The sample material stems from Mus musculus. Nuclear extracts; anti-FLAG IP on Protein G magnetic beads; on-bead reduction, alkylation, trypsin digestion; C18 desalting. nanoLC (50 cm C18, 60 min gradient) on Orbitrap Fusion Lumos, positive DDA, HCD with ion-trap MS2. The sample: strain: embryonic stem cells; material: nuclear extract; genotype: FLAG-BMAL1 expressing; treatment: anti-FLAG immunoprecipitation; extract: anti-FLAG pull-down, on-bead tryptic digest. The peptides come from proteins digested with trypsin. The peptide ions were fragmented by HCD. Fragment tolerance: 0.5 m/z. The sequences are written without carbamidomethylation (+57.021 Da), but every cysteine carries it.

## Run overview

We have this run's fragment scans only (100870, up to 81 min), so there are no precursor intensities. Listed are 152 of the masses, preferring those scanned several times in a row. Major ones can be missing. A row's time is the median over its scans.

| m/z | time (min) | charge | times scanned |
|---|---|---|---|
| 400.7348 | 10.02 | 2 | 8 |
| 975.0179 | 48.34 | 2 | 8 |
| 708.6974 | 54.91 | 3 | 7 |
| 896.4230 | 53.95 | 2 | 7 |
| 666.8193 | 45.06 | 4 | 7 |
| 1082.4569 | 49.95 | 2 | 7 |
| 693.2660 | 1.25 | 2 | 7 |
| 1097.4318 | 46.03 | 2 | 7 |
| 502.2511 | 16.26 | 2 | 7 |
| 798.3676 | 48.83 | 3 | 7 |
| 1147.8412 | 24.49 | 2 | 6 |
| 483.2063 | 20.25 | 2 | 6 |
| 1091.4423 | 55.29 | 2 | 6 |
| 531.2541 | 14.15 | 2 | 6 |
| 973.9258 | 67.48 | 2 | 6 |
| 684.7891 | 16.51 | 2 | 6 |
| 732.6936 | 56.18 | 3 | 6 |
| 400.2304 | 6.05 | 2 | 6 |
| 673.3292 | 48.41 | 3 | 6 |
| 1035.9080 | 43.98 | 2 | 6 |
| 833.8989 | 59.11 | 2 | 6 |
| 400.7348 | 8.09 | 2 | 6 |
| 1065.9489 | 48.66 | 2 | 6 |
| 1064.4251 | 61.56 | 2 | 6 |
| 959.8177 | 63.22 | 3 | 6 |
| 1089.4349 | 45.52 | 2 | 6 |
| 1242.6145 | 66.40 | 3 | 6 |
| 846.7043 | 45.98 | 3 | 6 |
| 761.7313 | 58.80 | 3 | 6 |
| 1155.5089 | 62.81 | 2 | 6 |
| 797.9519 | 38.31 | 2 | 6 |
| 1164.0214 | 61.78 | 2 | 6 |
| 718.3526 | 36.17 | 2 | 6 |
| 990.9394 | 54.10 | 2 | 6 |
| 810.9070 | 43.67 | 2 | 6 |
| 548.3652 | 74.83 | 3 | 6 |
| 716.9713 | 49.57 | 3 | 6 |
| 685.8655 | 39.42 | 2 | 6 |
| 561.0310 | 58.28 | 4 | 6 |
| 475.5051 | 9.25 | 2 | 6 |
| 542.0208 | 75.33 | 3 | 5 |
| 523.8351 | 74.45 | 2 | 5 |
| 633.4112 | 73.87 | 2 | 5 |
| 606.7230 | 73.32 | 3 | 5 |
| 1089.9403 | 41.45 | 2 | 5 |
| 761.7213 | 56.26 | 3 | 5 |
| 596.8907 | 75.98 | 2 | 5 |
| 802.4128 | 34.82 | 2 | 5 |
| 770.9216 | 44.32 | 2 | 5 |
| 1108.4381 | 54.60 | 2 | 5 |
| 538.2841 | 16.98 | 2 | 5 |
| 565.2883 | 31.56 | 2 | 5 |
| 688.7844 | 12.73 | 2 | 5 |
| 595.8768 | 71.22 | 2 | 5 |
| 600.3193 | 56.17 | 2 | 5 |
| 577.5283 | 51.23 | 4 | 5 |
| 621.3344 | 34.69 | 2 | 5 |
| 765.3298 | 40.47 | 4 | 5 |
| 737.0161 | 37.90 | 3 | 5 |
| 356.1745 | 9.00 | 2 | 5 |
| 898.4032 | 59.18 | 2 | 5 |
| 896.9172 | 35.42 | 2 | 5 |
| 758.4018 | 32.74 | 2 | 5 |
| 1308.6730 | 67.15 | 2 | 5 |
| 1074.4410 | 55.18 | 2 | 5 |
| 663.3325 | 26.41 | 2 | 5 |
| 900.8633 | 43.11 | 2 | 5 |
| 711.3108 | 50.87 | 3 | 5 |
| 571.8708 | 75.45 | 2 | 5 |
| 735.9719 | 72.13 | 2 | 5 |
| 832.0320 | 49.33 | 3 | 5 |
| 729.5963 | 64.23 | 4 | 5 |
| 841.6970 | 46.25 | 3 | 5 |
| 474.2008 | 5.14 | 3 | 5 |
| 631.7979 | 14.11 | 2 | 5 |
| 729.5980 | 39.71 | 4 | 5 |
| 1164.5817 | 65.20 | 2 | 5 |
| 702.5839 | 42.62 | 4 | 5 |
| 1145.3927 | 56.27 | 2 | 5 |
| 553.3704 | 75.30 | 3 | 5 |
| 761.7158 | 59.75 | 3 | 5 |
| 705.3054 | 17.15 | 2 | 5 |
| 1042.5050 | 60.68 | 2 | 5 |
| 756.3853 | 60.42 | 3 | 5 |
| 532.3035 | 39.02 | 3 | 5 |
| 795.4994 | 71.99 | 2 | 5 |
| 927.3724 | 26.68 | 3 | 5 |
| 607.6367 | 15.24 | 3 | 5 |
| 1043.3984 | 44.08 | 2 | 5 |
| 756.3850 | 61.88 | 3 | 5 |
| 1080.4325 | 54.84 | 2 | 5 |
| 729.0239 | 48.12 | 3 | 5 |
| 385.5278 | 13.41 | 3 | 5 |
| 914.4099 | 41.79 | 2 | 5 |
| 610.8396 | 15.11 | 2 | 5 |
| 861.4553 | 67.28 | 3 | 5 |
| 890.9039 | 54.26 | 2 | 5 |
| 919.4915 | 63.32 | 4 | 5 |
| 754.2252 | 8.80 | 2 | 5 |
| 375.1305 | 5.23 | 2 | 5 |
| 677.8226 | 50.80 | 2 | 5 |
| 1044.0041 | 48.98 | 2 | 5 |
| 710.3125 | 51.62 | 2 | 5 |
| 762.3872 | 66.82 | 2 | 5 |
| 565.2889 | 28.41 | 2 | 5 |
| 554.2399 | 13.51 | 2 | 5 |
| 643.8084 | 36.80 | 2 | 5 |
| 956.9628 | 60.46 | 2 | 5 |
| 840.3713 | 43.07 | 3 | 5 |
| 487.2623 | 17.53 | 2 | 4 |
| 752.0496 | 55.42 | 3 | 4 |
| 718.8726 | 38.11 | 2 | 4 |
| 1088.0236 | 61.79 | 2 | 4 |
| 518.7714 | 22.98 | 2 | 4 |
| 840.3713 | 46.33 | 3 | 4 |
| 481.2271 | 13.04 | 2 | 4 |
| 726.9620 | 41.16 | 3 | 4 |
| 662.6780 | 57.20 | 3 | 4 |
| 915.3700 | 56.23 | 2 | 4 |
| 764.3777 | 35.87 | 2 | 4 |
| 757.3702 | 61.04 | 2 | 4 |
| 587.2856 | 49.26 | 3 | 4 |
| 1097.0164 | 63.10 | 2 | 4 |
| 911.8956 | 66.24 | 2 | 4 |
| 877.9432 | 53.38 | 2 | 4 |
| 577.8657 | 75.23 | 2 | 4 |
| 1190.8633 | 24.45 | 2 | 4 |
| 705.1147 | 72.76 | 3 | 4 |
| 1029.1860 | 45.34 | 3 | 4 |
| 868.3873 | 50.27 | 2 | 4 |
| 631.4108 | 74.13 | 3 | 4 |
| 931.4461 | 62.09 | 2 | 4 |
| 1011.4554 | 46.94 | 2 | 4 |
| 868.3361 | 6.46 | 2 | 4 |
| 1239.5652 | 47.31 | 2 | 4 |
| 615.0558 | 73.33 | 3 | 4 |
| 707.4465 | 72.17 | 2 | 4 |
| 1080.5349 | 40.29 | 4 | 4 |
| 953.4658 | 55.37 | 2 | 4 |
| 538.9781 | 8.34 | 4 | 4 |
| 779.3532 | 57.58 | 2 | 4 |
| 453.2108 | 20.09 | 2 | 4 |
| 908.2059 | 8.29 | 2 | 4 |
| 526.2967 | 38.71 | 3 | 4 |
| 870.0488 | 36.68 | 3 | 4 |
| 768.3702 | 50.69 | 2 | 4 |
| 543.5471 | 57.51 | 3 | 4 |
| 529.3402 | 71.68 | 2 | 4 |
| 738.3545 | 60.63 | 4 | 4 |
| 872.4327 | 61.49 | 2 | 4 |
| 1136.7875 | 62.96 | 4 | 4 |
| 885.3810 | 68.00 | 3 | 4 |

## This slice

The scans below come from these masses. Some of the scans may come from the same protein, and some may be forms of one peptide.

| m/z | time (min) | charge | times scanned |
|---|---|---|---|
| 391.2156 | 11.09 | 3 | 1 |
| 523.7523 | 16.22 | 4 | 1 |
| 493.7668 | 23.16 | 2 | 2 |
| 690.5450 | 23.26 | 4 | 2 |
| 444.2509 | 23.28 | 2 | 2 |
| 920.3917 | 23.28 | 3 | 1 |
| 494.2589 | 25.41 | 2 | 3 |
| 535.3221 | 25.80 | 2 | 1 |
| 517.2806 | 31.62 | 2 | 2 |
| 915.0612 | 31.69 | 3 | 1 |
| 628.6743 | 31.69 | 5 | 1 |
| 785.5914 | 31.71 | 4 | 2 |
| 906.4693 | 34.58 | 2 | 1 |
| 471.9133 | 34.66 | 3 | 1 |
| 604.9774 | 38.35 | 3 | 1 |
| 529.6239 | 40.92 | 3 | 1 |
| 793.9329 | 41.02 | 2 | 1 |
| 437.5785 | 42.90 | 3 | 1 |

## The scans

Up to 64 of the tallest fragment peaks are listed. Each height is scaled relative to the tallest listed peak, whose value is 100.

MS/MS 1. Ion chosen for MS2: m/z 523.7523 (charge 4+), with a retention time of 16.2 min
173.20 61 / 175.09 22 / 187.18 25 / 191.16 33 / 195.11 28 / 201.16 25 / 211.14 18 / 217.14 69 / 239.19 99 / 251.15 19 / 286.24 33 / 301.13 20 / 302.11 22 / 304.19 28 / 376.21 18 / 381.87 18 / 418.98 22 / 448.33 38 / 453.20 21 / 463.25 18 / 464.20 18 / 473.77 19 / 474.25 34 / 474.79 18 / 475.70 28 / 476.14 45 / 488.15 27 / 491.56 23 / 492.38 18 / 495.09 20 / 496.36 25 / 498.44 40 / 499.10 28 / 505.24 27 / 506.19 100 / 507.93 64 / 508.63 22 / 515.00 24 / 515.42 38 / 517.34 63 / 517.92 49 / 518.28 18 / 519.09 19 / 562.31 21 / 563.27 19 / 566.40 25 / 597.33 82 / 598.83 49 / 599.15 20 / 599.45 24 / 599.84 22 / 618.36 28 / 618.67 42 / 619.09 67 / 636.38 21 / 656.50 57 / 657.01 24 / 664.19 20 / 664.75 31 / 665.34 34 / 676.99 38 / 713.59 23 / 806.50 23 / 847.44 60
What it could be: {"THHEM[Oxidation]KDYSGFAGVSRPR as its M+1 isotope": 0.99}
From: Bcl-2-associated transcription factor 1 (Bclaf1, Q8K019)
Peak annotations:
175.09 → y1
211.14 → a2
239.19 → b2
376.21 → b3
448.33 → b7 2+
473.77 → y9 2+
505.24 → b4
515.42 → y4
517.34 → y10 2+
598.83 → y11 2+
618.67 → y16 3+
656.50 → y12 2+
664.19 → y17 3+

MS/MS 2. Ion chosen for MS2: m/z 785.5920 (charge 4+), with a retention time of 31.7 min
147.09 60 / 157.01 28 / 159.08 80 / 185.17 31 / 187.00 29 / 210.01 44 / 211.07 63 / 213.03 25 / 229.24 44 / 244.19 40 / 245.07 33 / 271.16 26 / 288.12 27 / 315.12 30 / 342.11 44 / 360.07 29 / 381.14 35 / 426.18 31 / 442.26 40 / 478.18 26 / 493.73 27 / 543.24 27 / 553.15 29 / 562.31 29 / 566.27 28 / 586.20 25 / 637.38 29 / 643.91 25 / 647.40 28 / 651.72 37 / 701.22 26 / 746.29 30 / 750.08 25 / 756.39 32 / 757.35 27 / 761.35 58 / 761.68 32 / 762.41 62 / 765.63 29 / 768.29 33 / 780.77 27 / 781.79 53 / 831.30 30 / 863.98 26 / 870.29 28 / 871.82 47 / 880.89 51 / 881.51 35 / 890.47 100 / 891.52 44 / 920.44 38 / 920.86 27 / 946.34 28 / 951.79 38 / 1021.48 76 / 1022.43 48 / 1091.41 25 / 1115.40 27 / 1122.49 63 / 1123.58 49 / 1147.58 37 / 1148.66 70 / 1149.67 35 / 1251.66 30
What it could be: {"WTHDKYQGDGIVEDDEETMENNEEKK": 0.99}
From: Bcl-2-associated transcription factor 1 (Bclaf1, Q8K019)
Peak annotations:
147.09 → y1
159.08 → Imm-W
213.03 → b3 2+
288.12 → b2
381.14 → y6 2+
566.27 → b9 2+
647.40 → y5
761.35 → y6
765.63 → b13 2+
831.30 → b6
870.29 → y14 2+
890.47 → y7
891.52 → y7 13C
951.79 → y24 3+
1021.48 → y8
1022.43 → y8 13C
1091.41 → y19 2+
1122.49 → y9
1123.58 → y9 13C
1251.66 → y10

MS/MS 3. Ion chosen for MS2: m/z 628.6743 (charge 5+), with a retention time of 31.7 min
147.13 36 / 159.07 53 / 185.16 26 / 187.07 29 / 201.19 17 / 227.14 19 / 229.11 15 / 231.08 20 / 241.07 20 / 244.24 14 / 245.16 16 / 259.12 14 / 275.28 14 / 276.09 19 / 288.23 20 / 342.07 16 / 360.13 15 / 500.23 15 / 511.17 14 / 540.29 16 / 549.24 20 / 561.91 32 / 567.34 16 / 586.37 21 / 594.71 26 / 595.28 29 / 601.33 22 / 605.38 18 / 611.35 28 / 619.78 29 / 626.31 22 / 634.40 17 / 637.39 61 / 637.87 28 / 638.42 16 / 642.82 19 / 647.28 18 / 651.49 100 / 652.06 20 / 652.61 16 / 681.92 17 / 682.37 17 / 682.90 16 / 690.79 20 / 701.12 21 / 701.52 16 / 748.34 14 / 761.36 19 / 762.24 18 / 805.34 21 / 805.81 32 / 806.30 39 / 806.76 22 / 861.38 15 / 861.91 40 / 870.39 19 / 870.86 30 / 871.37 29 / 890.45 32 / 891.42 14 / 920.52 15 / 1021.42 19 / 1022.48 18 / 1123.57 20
The same neutral mass as scan 2, in a different charge state and at about the same time. The peaks in common include scan 2's b2, y1, y5, y6, y7, y8 and y14 2+.
What it could be: {"WTHDKYQGDGIVEDDEETMENNEEKK": 0.99}
From: Bcl-2-associated transcription factor 1 (Bclaf1, Q8K019)
Peak annotations:
147.13 → y1
159.07 → Imm-W
275.28 → y2
288.23 → b2
540.29 → b4
561.91 → y9 2+
594.71 → b10 2+
626.31 → y10 2+
647.28 → y5
651.49 → b11 2+ or y16 3+
701.12 → b12 2+ or b18-H2O 3+
748.34 → y12 2+
761.36 → y6
806.30 → y13 2+
870.39 → y14 2+
890.45 → y7
891.42 → y7 13C
1021.42 → y8

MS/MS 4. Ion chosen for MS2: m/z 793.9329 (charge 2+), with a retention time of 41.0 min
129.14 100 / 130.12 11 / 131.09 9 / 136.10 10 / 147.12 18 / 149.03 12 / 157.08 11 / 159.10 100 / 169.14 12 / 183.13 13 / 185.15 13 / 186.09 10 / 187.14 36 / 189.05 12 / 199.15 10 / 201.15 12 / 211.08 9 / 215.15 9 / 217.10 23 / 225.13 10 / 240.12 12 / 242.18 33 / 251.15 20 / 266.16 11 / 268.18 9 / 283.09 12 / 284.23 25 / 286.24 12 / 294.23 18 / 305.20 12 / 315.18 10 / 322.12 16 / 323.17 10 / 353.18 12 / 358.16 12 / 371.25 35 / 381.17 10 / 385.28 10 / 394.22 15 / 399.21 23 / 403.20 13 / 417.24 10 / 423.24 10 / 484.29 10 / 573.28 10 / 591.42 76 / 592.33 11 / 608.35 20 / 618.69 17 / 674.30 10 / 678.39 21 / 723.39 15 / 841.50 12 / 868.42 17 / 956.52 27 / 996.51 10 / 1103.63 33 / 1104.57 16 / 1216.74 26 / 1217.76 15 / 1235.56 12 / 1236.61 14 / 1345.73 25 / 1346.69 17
What it could be: {"LKELFDYSPPLHK": 0.99}
From: Bcl-2-associated transcription factor 1 (Bclaf1, Q8K019)
Peak annotations:
129.14 → y1-H2O
136.10 → Imm-Y
147.12 → y1
225.13 → b2-NH3
242.18 → b2
266.16 → y2-H2O
284.23 → y2
353.18 → b3-H2O
371.25 → b3
484.29 → b4
591.42 → y5
592.33 → y5 13C
678.39 → y6
841.50 → y7
956.52 → y8
996.51 → b8
1103.63 → y9
1104.57 → y9 13C
1216.74 → y10
1217.76 → y10 13C
1345.73 → y11
1346.69 → y11 13C

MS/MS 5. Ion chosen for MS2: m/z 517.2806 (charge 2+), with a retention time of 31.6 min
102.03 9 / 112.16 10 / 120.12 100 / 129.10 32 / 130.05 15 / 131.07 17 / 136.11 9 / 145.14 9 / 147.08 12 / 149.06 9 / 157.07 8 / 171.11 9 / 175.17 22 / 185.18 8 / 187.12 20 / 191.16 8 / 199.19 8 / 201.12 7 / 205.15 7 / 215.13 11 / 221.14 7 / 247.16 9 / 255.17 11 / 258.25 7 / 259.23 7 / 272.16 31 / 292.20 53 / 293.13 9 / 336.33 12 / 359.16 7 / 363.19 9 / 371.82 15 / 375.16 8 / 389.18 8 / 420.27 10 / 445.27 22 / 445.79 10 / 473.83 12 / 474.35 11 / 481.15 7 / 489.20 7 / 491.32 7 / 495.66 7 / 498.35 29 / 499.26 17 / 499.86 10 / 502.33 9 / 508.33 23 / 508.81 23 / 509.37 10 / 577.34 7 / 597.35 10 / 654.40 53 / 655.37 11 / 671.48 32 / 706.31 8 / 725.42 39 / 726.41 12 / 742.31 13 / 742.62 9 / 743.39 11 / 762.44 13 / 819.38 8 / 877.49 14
What it could be: {"SGFAGVSRPR": 0.99}
From: Bcl-2-associated transcription factor 1 (Bclaf1, Q8K019)
Peak annotations:
120.12 → Imm-F
145.14 → b2
157.07 → y1-H2O
175.17 → y1
255.17 → y2-NH3
272.16 → y2
292.20 → b3
336.33 → y6 2+
363.19 → b4
371.82 → y7 2+
420.27 → b5
445.27 → y8 2+
473.83 → y9 2+
491.32 → a6
498.35 → y4-NH3
508.33 → p-H2O 2+
597.35 → y5-NH3
654.40 → y6-NH3
655.37 → y6-NH3 13C
671.48 → y6
725.42 → y7-NH3
726.41 → y7-NH3 13C
742.62 → y7
762.44 → b8

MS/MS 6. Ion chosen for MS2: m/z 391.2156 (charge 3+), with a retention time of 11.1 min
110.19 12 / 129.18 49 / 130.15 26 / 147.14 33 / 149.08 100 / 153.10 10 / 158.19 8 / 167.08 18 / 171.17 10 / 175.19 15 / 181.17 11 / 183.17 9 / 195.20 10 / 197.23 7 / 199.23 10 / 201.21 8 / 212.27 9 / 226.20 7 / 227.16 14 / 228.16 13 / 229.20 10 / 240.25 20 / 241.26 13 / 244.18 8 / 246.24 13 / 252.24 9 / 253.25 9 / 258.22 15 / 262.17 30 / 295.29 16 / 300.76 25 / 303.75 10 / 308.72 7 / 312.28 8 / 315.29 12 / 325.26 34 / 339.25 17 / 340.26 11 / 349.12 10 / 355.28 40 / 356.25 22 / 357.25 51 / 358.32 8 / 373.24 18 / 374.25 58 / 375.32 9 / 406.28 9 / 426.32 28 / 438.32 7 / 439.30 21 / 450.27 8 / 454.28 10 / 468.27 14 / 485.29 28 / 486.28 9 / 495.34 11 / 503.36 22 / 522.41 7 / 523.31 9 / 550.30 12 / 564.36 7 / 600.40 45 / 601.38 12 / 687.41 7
What it could be: {"KEVQSPEQVK": 0.99}
From: Bcl-2-associated transcription factor 1 (Bclaf1, Q8K019)
Peak annotations:
129.18 → y1-H2O
147.14 → y1
246.24 → y2
258.22 → b2
300.76 → y5 2+
339.25 → b3-H2O
357.25 → b3
358.32 → b3 13C
374.25 → y3
375.32 → y3 13C
468.27 → b4-NH3
485.29 → b4
503.36 → y4
522.41 → y9 2+
600.40 → y5
601.38 → y5 13C
687.41 → y6

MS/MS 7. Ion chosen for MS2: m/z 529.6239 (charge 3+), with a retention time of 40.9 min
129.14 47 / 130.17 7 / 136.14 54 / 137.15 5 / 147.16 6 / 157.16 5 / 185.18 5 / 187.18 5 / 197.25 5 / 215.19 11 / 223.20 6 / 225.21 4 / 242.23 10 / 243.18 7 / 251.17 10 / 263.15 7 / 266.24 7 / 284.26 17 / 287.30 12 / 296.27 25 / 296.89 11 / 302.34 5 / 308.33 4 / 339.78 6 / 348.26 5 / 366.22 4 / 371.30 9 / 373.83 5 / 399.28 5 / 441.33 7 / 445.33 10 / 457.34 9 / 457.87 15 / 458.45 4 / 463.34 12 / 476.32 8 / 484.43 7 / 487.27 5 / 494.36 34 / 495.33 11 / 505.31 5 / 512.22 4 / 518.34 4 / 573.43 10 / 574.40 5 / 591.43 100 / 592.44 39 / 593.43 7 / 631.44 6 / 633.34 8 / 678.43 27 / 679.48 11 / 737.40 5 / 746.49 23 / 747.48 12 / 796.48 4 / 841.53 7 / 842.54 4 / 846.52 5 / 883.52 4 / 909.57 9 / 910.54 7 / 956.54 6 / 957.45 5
Same neutral mass as scan 4, in a different charge state and at about the same time. Shared peaks include that scan's b3, b4, y1, y2, y5, y6, y7 and y8.
What it could be: {"LKELFDYSPPLHK": 0.99}
From: Bcl-2-associated transcription factor 1 (Bclaf1, Q8K019)
Peak annotations:
129.14 → y1-H2O
136.14 → Imm-Y
147.16 → y1
225.21 → b2-NH3
242.23 → b2
266.24 → y2-H2O
284.26 → y2
296.27 → y5 2+
339.78 → y6 2+
371.30 → b3
373.83 → b6 2+
476.32 → y4-H2O
484.43 → b4
494.36 → y4
495.33 → y4 13C
573.43 → y5-H2O
591.43 → y5
592.44 → y5 13C
631.44 → b5
678.43 → y6
679.48 → y6 13C
737.40 → y12 2+
746.49 → b6
747.48 → b6 13C
841.53 → y7
842.54 → y7 13C
909.57 → b7
956.54 → y8

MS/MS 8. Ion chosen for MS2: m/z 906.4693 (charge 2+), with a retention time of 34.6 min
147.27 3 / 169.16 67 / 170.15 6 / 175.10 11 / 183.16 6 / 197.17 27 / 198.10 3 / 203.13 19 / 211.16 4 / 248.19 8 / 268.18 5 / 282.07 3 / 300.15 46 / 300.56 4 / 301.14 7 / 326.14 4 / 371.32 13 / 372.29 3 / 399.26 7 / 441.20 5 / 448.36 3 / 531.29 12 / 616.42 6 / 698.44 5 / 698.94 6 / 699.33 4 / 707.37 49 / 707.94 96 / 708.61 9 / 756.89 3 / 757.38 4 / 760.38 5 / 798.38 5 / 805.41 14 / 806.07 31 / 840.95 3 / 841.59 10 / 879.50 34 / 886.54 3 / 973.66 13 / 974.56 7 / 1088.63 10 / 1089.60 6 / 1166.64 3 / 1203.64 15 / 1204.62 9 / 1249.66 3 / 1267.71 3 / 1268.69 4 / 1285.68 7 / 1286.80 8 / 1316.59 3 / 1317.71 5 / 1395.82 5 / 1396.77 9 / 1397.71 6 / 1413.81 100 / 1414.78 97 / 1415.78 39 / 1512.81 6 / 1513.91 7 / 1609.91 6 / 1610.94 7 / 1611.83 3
What it could be: {"MAPVPLDDSNRPASLTK": 0.99}
From: Bcl-2-associated transcription factor 1 (Bclaf1, Q8K019)
Peak annotations:
147.27 → y1
175.10 → a2
203.13 → b2
248.19 → y2
282.07 → b3-H2O
300.15 → b3
371.32 → a4
399.26 → b4
448.36 → y4
616.42 → y6
698.44 → y13-H2O 2+
707.37 → y13 2+
756.89 → y14 2+
805.41 → y15 2+
840.95 → y16 2+
886.54 → y8
973.66 → y9
974.56 → y9 13C
1088.63 → y10
1089.60 → y10 13C
1203.64 → y11
1204.62 → y11 13C
1316.59 → y12
1395.82 → y13-H2O
1396.77 → y13-NH3
1397.71 → y13-NH3 13C
1413.81 → y13
1414.78 → y13 13C
1512.81 → y14
1609.91 → y15

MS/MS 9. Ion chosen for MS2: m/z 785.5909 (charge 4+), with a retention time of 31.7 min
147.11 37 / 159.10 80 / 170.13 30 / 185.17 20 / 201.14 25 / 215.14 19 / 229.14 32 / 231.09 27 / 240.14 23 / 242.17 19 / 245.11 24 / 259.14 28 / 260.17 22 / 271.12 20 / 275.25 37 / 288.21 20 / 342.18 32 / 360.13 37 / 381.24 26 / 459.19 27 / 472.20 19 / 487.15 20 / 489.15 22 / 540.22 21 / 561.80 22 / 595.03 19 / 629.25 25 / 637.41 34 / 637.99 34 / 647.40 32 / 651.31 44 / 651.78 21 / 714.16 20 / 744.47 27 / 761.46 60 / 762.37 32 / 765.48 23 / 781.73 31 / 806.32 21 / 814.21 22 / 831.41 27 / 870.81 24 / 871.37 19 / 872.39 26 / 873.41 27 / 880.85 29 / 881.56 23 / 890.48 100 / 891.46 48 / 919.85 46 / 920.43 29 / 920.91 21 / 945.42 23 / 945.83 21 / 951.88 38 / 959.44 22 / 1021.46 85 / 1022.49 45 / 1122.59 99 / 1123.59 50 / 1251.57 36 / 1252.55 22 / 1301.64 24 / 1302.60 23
Same neutral mass as scan 3, in a different charge state and at about the same time. The peaks in common include that scan's y2, y5, y6, y7, y8, y9 2+, y13 2+ and y14 2+.
What it could be: {"WTHDKYQGDGIVEDDEETMENNEEKK": 0.99}
From: Bcl-2-associated transcription factor 1 (Bclaf1, Q8K019)
Peak annotations:
147.11 → y1
159.10 → Imm-W
275.25 → y2
288.21 → b2
381.24 → y6 2+
540.22 → b4
561.80 → y9 2+
595.03 → b10 2+
647.40 → y5
744.47 → y6-NH3
761.46 → y6
762.37 → y6 13C
765.48 → b13 2+
806.32 → y13 2+
831.41 → b6
870.81 → y14 2+
873.41 → y7-NH3
880.85 → b15 2+
890.48 → y7
891.46 → y7 13C
919.85 → y15 2+
959.44 → b7
1021.46 → y8
1022.49 → y8 13C
1122.59 → y9
1123.59 → y9 13C
1251.57 → y10
1252.55 → y10 13C
1301.64 → b11
1302.60 → b11 13C

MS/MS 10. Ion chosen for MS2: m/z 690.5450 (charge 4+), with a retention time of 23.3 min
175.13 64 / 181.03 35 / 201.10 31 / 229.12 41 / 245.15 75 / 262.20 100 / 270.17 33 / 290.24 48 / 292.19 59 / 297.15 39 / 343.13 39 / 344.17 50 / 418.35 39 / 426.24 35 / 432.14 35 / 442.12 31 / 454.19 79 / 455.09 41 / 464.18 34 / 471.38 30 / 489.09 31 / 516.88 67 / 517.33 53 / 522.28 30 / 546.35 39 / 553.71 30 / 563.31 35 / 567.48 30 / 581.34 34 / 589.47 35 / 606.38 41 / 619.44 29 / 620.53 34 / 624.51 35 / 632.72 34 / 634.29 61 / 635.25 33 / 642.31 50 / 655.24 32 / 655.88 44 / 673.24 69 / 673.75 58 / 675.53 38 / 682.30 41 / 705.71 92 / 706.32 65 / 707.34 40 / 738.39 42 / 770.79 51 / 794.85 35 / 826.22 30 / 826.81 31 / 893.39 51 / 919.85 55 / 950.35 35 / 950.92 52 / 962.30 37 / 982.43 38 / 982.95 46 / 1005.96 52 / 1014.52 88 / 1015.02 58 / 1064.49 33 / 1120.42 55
What it could be: {"YQGDGIVEDDEETM[Oxidation]ENNEEKKDR": 0.99}
From: Bcl-2-associated transcription factor 1 (Bclaf1, Q8K019)
Peak annotations:
175.13 → y1
290.24 → y2
292.19 → b2
418.35 → y3
464.18 → b4
546.35 → y4
634.29 → b6
635.25 → b6 13C
675.53 → y5
705.71 → y11 2+
826.22 → y13-NH3 2+
1120.42 → y18 2+

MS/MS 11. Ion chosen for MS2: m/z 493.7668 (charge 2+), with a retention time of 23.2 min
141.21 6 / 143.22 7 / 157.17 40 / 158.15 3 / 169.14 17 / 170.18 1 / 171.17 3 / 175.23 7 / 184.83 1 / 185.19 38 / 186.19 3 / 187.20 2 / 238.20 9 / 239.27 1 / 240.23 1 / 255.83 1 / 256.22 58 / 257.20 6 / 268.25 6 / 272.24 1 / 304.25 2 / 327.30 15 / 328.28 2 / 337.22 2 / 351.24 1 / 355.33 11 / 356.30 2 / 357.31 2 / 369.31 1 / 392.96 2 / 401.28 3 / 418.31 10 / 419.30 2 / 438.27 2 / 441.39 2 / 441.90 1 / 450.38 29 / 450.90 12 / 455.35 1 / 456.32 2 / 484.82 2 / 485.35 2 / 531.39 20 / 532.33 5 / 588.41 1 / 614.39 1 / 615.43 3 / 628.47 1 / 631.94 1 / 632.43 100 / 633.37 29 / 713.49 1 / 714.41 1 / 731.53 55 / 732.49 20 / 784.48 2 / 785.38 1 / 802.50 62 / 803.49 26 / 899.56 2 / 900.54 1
What it could be: {"SPAVTLNER": 0.99}
From: Bcl-2-associated transcription factor 1 (Bclaf1, Q8K019)
Peak annotations:
157.17 → a2
175.23 → y1
185.19 → b2
238.20 → b3-H2O
256.22 → b3
327.30 → a4
337.22 → b4-H2O
355.33 → b4
356.30 → b4 13C
357.31 → y6-H2O 2+
401.28 → y3-NH3
418.31 → y3
419.30 → y3 13C
441.39 → y8-H2O 2+
450.38 → y8 2+
456.32 → b5
484.82 → p-H2O 2+
531.39 → y4
532.33 → y4 13C
615.43 → y5-NH3
632.43 → y5
633.37 → y5 13C
731.53 → y6
732.49 → y6 13C
802.50 → y7
803.49 → y7 13C
899.56 → y8
900.54 → y8 13C

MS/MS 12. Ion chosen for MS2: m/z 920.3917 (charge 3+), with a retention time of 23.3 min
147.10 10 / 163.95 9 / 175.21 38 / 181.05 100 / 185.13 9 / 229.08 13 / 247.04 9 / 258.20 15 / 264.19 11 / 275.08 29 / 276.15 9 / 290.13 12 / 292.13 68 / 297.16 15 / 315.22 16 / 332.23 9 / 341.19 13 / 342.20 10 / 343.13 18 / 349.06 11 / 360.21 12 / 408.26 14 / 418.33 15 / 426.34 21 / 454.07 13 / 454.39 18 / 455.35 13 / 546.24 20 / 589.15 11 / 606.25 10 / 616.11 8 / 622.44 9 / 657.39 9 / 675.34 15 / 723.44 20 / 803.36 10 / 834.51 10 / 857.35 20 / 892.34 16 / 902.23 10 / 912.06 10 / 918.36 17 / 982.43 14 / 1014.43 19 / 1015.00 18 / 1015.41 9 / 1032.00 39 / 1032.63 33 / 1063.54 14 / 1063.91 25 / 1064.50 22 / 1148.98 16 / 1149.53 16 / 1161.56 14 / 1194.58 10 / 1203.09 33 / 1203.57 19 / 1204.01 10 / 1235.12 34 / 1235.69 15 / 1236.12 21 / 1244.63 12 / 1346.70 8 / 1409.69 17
The same neutral mass as scan 10, at another charge and at about the same time. The peaks in common include scan 10's b2, y1, y2, y3, y4 and y5.
What it could be: {"YQGDGIVEDDEETM[Oxidation]ENNEEKKDR": 0.99}
From: Bcl-2-associated transcription factor 1 (Bclaf1, Q8K019)
Peak annotations:
175.21 → y1
264.19 → a2
275.08 → b2-NH3
290.13 → y2
292.13 → b2
332.23 → b3-NH3
349.06 → b3
418.33 → y3
546.24 → y4
657.39 → y5-H2O
675.34 → y5
834.51 → y13 2+ or a8
892.34 → y14 2+
918.36 → y7
1032.63 → y8
1063.91 → y17 2+
1064.50 → a10
1148.98 → y19 2+
1161.56 → y9
1235.69 → b21 2+
1409.69 → y11

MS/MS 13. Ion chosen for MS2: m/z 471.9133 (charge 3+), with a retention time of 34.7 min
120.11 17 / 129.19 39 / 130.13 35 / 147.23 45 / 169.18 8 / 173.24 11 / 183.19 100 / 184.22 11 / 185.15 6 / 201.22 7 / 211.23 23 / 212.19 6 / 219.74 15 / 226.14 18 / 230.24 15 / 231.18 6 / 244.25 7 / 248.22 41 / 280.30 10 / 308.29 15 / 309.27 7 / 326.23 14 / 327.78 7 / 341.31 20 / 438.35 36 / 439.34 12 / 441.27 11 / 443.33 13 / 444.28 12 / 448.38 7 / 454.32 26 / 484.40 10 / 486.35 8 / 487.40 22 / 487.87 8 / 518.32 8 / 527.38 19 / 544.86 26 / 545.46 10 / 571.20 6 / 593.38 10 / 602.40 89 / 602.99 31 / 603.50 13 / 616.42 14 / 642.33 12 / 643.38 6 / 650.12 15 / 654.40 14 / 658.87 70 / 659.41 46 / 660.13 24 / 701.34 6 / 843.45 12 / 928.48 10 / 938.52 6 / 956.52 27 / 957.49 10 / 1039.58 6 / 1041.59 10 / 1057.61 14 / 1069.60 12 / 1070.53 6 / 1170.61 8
Against scan 8, this peptide measures about 398.21 Da lighter. Shared peaks include that scan's y1, y2 and y6.
What it could be: {"PLDDSNRPASLTK": 0.90}
From: Bcl-2-associated transcription factor 1 (Bclaf1, Q8K019)
Peak annotations:
129.19 → y1-H2O
147.23 → y1
183.19 → a2
211.23 → b2
230.24 → y2-H2O
248.22 → y2
308.29 → b3-H2O
326.23 → b3
441.27 → b4
487.40 → y9 2+
518.32 → b10-H2O 2+
527.38 → b10 2+
544.86 → y10 2+
593.38 → y11-H2O 2+
602.40 → y11 2+
616.42 → y6
642.33 → b6
643.38 → b6 13C
650.12 → y12-H2O 2+
658.87 → y12 2+

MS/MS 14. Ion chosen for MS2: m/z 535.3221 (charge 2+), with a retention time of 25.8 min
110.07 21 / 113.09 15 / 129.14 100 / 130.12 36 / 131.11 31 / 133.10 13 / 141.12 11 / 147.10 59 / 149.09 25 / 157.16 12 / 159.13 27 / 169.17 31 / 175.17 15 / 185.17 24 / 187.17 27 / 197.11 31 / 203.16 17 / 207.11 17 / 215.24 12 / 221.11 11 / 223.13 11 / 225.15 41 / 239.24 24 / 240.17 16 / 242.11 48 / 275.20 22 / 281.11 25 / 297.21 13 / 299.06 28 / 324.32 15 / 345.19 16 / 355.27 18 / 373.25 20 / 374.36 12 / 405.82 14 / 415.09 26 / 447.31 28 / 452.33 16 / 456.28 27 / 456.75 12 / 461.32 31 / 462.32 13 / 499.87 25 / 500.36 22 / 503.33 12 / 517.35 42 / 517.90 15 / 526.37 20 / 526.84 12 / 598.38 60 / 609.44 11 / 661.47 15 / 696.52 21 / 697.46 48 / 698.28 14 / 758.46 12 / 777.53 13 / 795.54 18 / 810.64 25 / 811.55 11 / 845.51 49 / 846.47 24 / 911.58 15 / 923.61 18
What it could be: {"ASTLVHSVKK": 0.99}
From: Bcl-2-associated transcription factor 1 (Bclaf1, Q8K019)
Peak annotations:
110.07 → Imm-H
129.14 → y1-H2O
141.12 → b2-H2O
147.10 → y1
159.13 → b2
242.11 → b3-H2O
275.20 → y2
345.19 → a4
355.27 → b4-H2O
373.25 → b4
405.82 → y7 2+
456.28 → y8 2+
461.32 → y4
462.32 → y4 13C
499.87 → y9 2+
526.37 → p-H2O 2+
598.38 → y5
609.44 → b6
696.52 → b7
697.46 → y6
698.28 → y6 13C
777.53 → b8-H2O
795.54 → b8
810.64 → y7
811.55 → y7 13C
911.58 → y8
923.61 → b9

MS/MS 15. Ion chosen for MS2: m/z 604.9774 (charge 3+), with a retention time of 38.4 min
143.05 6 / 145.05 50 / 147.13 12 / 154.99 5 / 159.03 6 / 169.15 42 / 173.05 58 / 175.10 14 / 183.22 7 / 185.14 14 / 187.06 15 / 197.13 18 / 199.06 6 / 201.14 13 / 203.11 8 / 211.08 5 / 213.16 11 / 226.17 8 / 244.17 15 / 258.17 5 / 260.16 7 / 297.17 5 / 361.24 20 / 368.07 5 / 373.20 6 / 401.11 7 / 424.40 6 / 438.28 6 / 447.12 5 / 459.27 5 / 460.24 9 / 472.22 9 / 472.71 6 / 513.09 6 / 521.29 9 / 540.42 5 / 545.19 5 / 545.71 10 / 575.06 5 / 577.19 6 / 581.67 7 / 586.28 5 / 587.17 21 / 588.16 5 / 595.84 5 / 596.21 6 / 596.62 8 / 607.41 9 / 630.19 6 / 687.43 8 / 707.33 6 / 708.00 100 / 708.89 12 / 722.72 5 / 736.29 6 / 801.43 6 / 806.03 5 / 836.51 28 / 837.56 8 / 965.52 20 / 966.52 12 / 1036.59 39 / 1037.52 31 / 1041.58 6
What it could be: no confident match

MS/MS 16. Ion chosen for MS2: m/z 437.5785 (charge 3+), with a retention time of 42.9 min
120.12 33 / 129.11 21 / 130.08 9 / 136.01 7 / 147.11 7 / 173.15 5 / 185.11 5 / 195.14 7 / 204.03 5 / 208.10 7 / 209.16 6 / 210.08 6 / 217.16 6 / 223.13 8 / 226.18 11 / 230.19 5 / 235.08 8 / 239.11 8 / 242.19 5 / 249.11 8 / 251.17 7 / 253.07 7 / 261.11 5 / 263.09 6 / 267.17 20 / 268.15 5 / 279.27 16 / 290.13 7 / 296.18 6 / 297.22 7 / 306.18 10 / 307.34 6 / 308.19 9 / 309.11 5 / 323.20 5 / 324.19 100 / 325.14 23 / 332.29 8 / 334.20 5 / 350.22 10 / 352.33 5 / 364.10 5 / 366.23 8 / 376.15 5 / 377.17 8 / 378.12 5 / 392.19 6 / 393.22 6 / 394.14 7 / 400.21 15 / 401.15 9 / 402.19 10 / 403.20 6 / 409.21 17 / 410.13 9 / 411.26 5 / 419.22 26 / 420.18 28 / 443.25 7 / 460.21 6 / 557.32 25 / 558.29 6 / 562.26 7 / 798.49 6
What it could be: {"FDHIKLPQANK": 0.99}
From: Bcl-2-associated transcription factor 1 (Bclaf1, Q8K019)
Peak annotations:
120.12 → Imm-F
129.11 → y1-H2O
147.11 → y1
261.11 → y2
263.09 → b2
267.17 → y7 3+
279.27 → y5 2+
332.29 → y3
400.21 → b3
460.21 → y4
557.32 → y5
558.29 → y5 13C
798.49 → y7

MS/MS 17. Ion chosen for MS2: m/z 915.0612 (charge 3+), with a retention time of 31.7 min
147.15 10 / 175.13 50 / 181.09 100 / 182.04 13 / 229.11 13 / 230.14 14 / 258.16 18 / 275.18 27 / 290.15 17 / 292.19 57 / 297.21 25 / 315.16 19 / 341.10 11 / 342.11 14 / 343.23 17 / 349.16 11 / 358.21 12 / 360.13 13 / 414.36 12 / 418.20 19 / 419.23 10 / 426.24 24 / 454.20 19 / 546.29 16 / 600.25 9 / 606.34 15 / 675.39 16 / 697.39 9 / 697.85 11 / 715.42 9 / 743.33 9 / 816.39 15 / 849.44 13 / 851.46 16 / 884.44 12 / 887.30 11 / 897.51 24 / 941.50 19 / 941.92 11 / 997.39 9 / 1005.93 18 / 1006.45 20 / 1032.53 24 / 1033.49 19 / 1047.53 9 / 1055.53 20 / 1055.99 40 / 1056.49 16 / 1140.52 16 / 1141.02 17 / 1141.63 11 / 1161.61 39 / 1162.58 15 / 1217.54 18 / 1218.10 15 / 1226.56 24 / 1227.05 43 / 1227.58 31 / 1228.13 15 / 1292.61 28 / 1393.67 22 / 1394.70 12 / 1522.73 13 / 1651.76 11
Against scan 10, the neutral mass is about 15.99 Da lighter. The peaks in common include scan 10's b2, y1, y2, y3, y4 and y5. Shifted by that mass, divided by the ion's charge: scan 10's y11 2+ to 697.39.
What it could be: {"YQGDGIVEDDEETMENNEEKKDR": 0.99}
From: Bcl-2-associated transcription factor 1 (Bclaf1, Q8K019)
Peak annotations:
175.13 → y1
275.18 → b2-NH3
290.15 → y2
292.19 → b2
349.16 → b3
418.20 → y3
546.29 → y4
606.34 → a6
675.39 → y5
697.39 → y11 2+
715.42 → b7-H2O
941.50 → y15 2+
1005.93 → y16 2+
1032.53 → y8
1033.49 → y8 13C
1055.53 → y17 2+
1140.52 → y19 2+
1161.61 → y9
1162.58 → y9 13C
1217.54 → y21-H2O 2+
1226.56 → y21 2+
1227.58 → b21 2+
1292.61 → y10
1393.67 → y11
1394.70 → y11 13C
1522.73 → y12
1651.76 → y13

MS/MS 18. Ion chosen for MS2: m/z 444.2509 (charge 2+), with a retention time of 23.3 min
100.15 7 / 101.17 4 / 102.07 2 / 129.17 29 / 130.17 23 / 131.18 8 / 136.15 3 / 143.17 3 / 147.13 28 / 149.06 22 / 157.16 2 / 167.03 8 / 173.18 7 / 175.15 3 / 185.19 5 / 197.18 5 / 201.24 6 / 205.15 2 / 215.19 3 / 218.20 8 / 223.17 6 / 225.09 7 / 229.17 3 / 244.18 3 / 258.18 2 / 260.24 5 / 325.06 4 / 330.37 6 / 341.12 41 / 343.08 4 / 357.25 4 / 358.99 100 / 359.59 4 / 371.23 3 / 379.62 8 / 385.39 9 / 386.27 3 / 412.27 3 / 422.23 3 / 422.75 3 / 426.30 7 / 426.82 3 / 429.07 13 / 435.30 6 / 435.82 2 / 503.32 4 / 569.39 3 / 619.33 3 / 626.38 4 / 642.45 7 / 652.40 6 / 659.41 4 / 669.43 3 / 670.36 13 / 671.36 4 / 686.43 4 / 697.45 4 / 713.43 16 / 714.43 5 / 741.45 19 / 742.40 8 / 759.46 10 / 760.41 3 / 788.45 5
What it could be: {"VERPSTAK": 0.99}
From: Bcl-2-associated transcription factor 1 (Bclaf1, Q8K019)
Peak annotations:
129.17 → y1-H2O
147.13 → y1
218.20 → y2
229.17 → b2
357.25 → a3
385.39 → b3
386.27 → b3 13C
503.32 → y5
569.39 → b5
652.40 → b6-H2O
659.41 → y6
670.36 → b6
671.36 → b6 13C
713.43 → a7
741.45 → b7
742.40 → b7 13C
788.45 → y7

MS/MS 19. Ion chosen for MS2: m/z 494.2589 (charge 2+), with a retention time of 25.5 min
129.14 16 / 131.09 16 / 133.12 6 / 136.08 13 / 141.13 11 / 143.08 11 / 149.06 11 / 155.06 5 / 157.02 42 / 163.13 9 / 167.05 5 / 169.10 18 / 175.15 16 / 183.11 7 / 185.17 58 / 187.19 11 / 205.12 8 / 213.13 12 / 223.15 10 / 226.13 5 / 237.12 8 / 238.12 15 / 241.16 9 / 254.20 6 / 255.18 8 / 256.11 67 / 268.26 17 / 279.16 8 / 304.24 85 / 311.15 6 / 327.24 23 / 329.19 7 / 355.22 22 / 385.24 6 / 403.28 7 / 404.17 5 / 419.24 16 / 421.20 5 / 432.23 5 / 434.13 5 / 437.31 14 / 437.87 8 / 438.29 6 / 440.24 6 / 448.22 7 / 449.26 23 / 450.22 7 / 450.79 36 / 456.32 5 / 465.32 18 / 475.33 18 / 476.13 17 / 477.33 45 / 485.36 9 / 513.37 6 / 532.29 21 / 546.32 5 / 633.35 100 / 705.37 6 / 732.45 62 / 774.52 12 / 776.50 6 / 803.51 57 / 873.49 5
Against scan 11, the neutral mass is about 0.98 Da heavier. Shared peaks include that scan's b2, b3, b4, b5, y1 and y8 2+.
What it could be: {"SPAVTLN[Deamidated]ER": 0.99}
From: Bcl-2-associated transcription factor 1 (Bclaf1, Q8K019)
Peak annotations:
157.02 → a2 or y1-H2O
167.05 → b2-H2O
175.15 → y1
185.17 → b2
238.12 → b3-H2O
256.11 → b3
304.24 → y2
327.24 → a4
355.22 → b4
419.24 → y3
450.79 → y8 2+
456.32 → b5
485.36 → p-H2O 2+
532.29 → y4
633.35 → y5
732.45 → y6
803.51 → y7

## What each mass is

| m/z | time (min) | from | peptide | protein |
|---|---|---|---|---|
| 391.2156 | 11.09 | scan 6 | KEVQSPEQVK | Bclaf1 |
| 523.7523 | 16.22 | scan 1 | THHEM[Oxidation]KDYSGFAGVSRPR as its M+1 isotope | Bclaf1 |
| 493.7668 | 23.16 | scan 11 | SPAVTLNER | Bclaf1 |
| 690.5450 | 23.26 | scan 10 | YQGDGIVEDDEETM[Oxidation]ENNEEKKDR | Bclaf1 |
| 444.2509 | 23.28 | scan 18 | VERPSTAK | Bclaf1 |
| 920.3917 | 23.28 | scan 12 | YQGDGIVEDDEETM[Oxidation]ENNEEKKDR | Bclaf1 |
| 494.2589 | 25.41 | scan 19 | SPAVTLN[Deamidated]ER | Bclaf1 |
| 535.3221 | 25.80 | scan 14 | ASTLVHSVKK | Bclaf1 |
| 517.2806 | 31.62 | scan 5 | SGFAGVSRPR | Bclaf1 |
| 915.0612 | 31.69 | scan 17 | YQGDGIVEDDEETMENNEEKKDR | Bclaf1 |
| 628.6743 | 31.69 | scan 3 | WTHDKYQGDGIVEDDEETMENNEEKK | Bclaf1 |
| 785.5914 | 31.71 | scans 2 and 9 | WTHDKYQGDGIVEDDEETMENNEEKK | Bclaf1 |
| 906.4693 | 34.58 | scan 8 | MAPVPLDDSNRPASLTK | Bclaf1 |
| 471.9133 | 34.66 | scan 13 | PLDDSNRPASLTK | Bclaf1 |
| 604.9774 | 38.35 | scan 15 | unassigned | - |
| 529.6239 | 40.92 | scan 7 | LKELFDYSPPLHK | Bclaf1 |
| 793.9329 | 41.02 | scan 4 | LKELFDYSPPLHK | Bclaf1 |
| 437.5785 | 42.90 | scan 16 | FDHIKLPQANK | Bclaf1 |

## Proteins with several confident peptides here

- Scans 1, 2, 3, 4, 5, 6, 7, 8, 9, 10, 11, 12, 13, 14, 16, 17, 18 and 19: 12 peptides of Bcl-2-associated transcription factor 1 (Bclaf1, Q8K019). These scans cover residues 466-473, 490-499, 503-515, 549-565, 570-579, 587-597, 621-629, 778-795 and 886-913 of its 919 residues.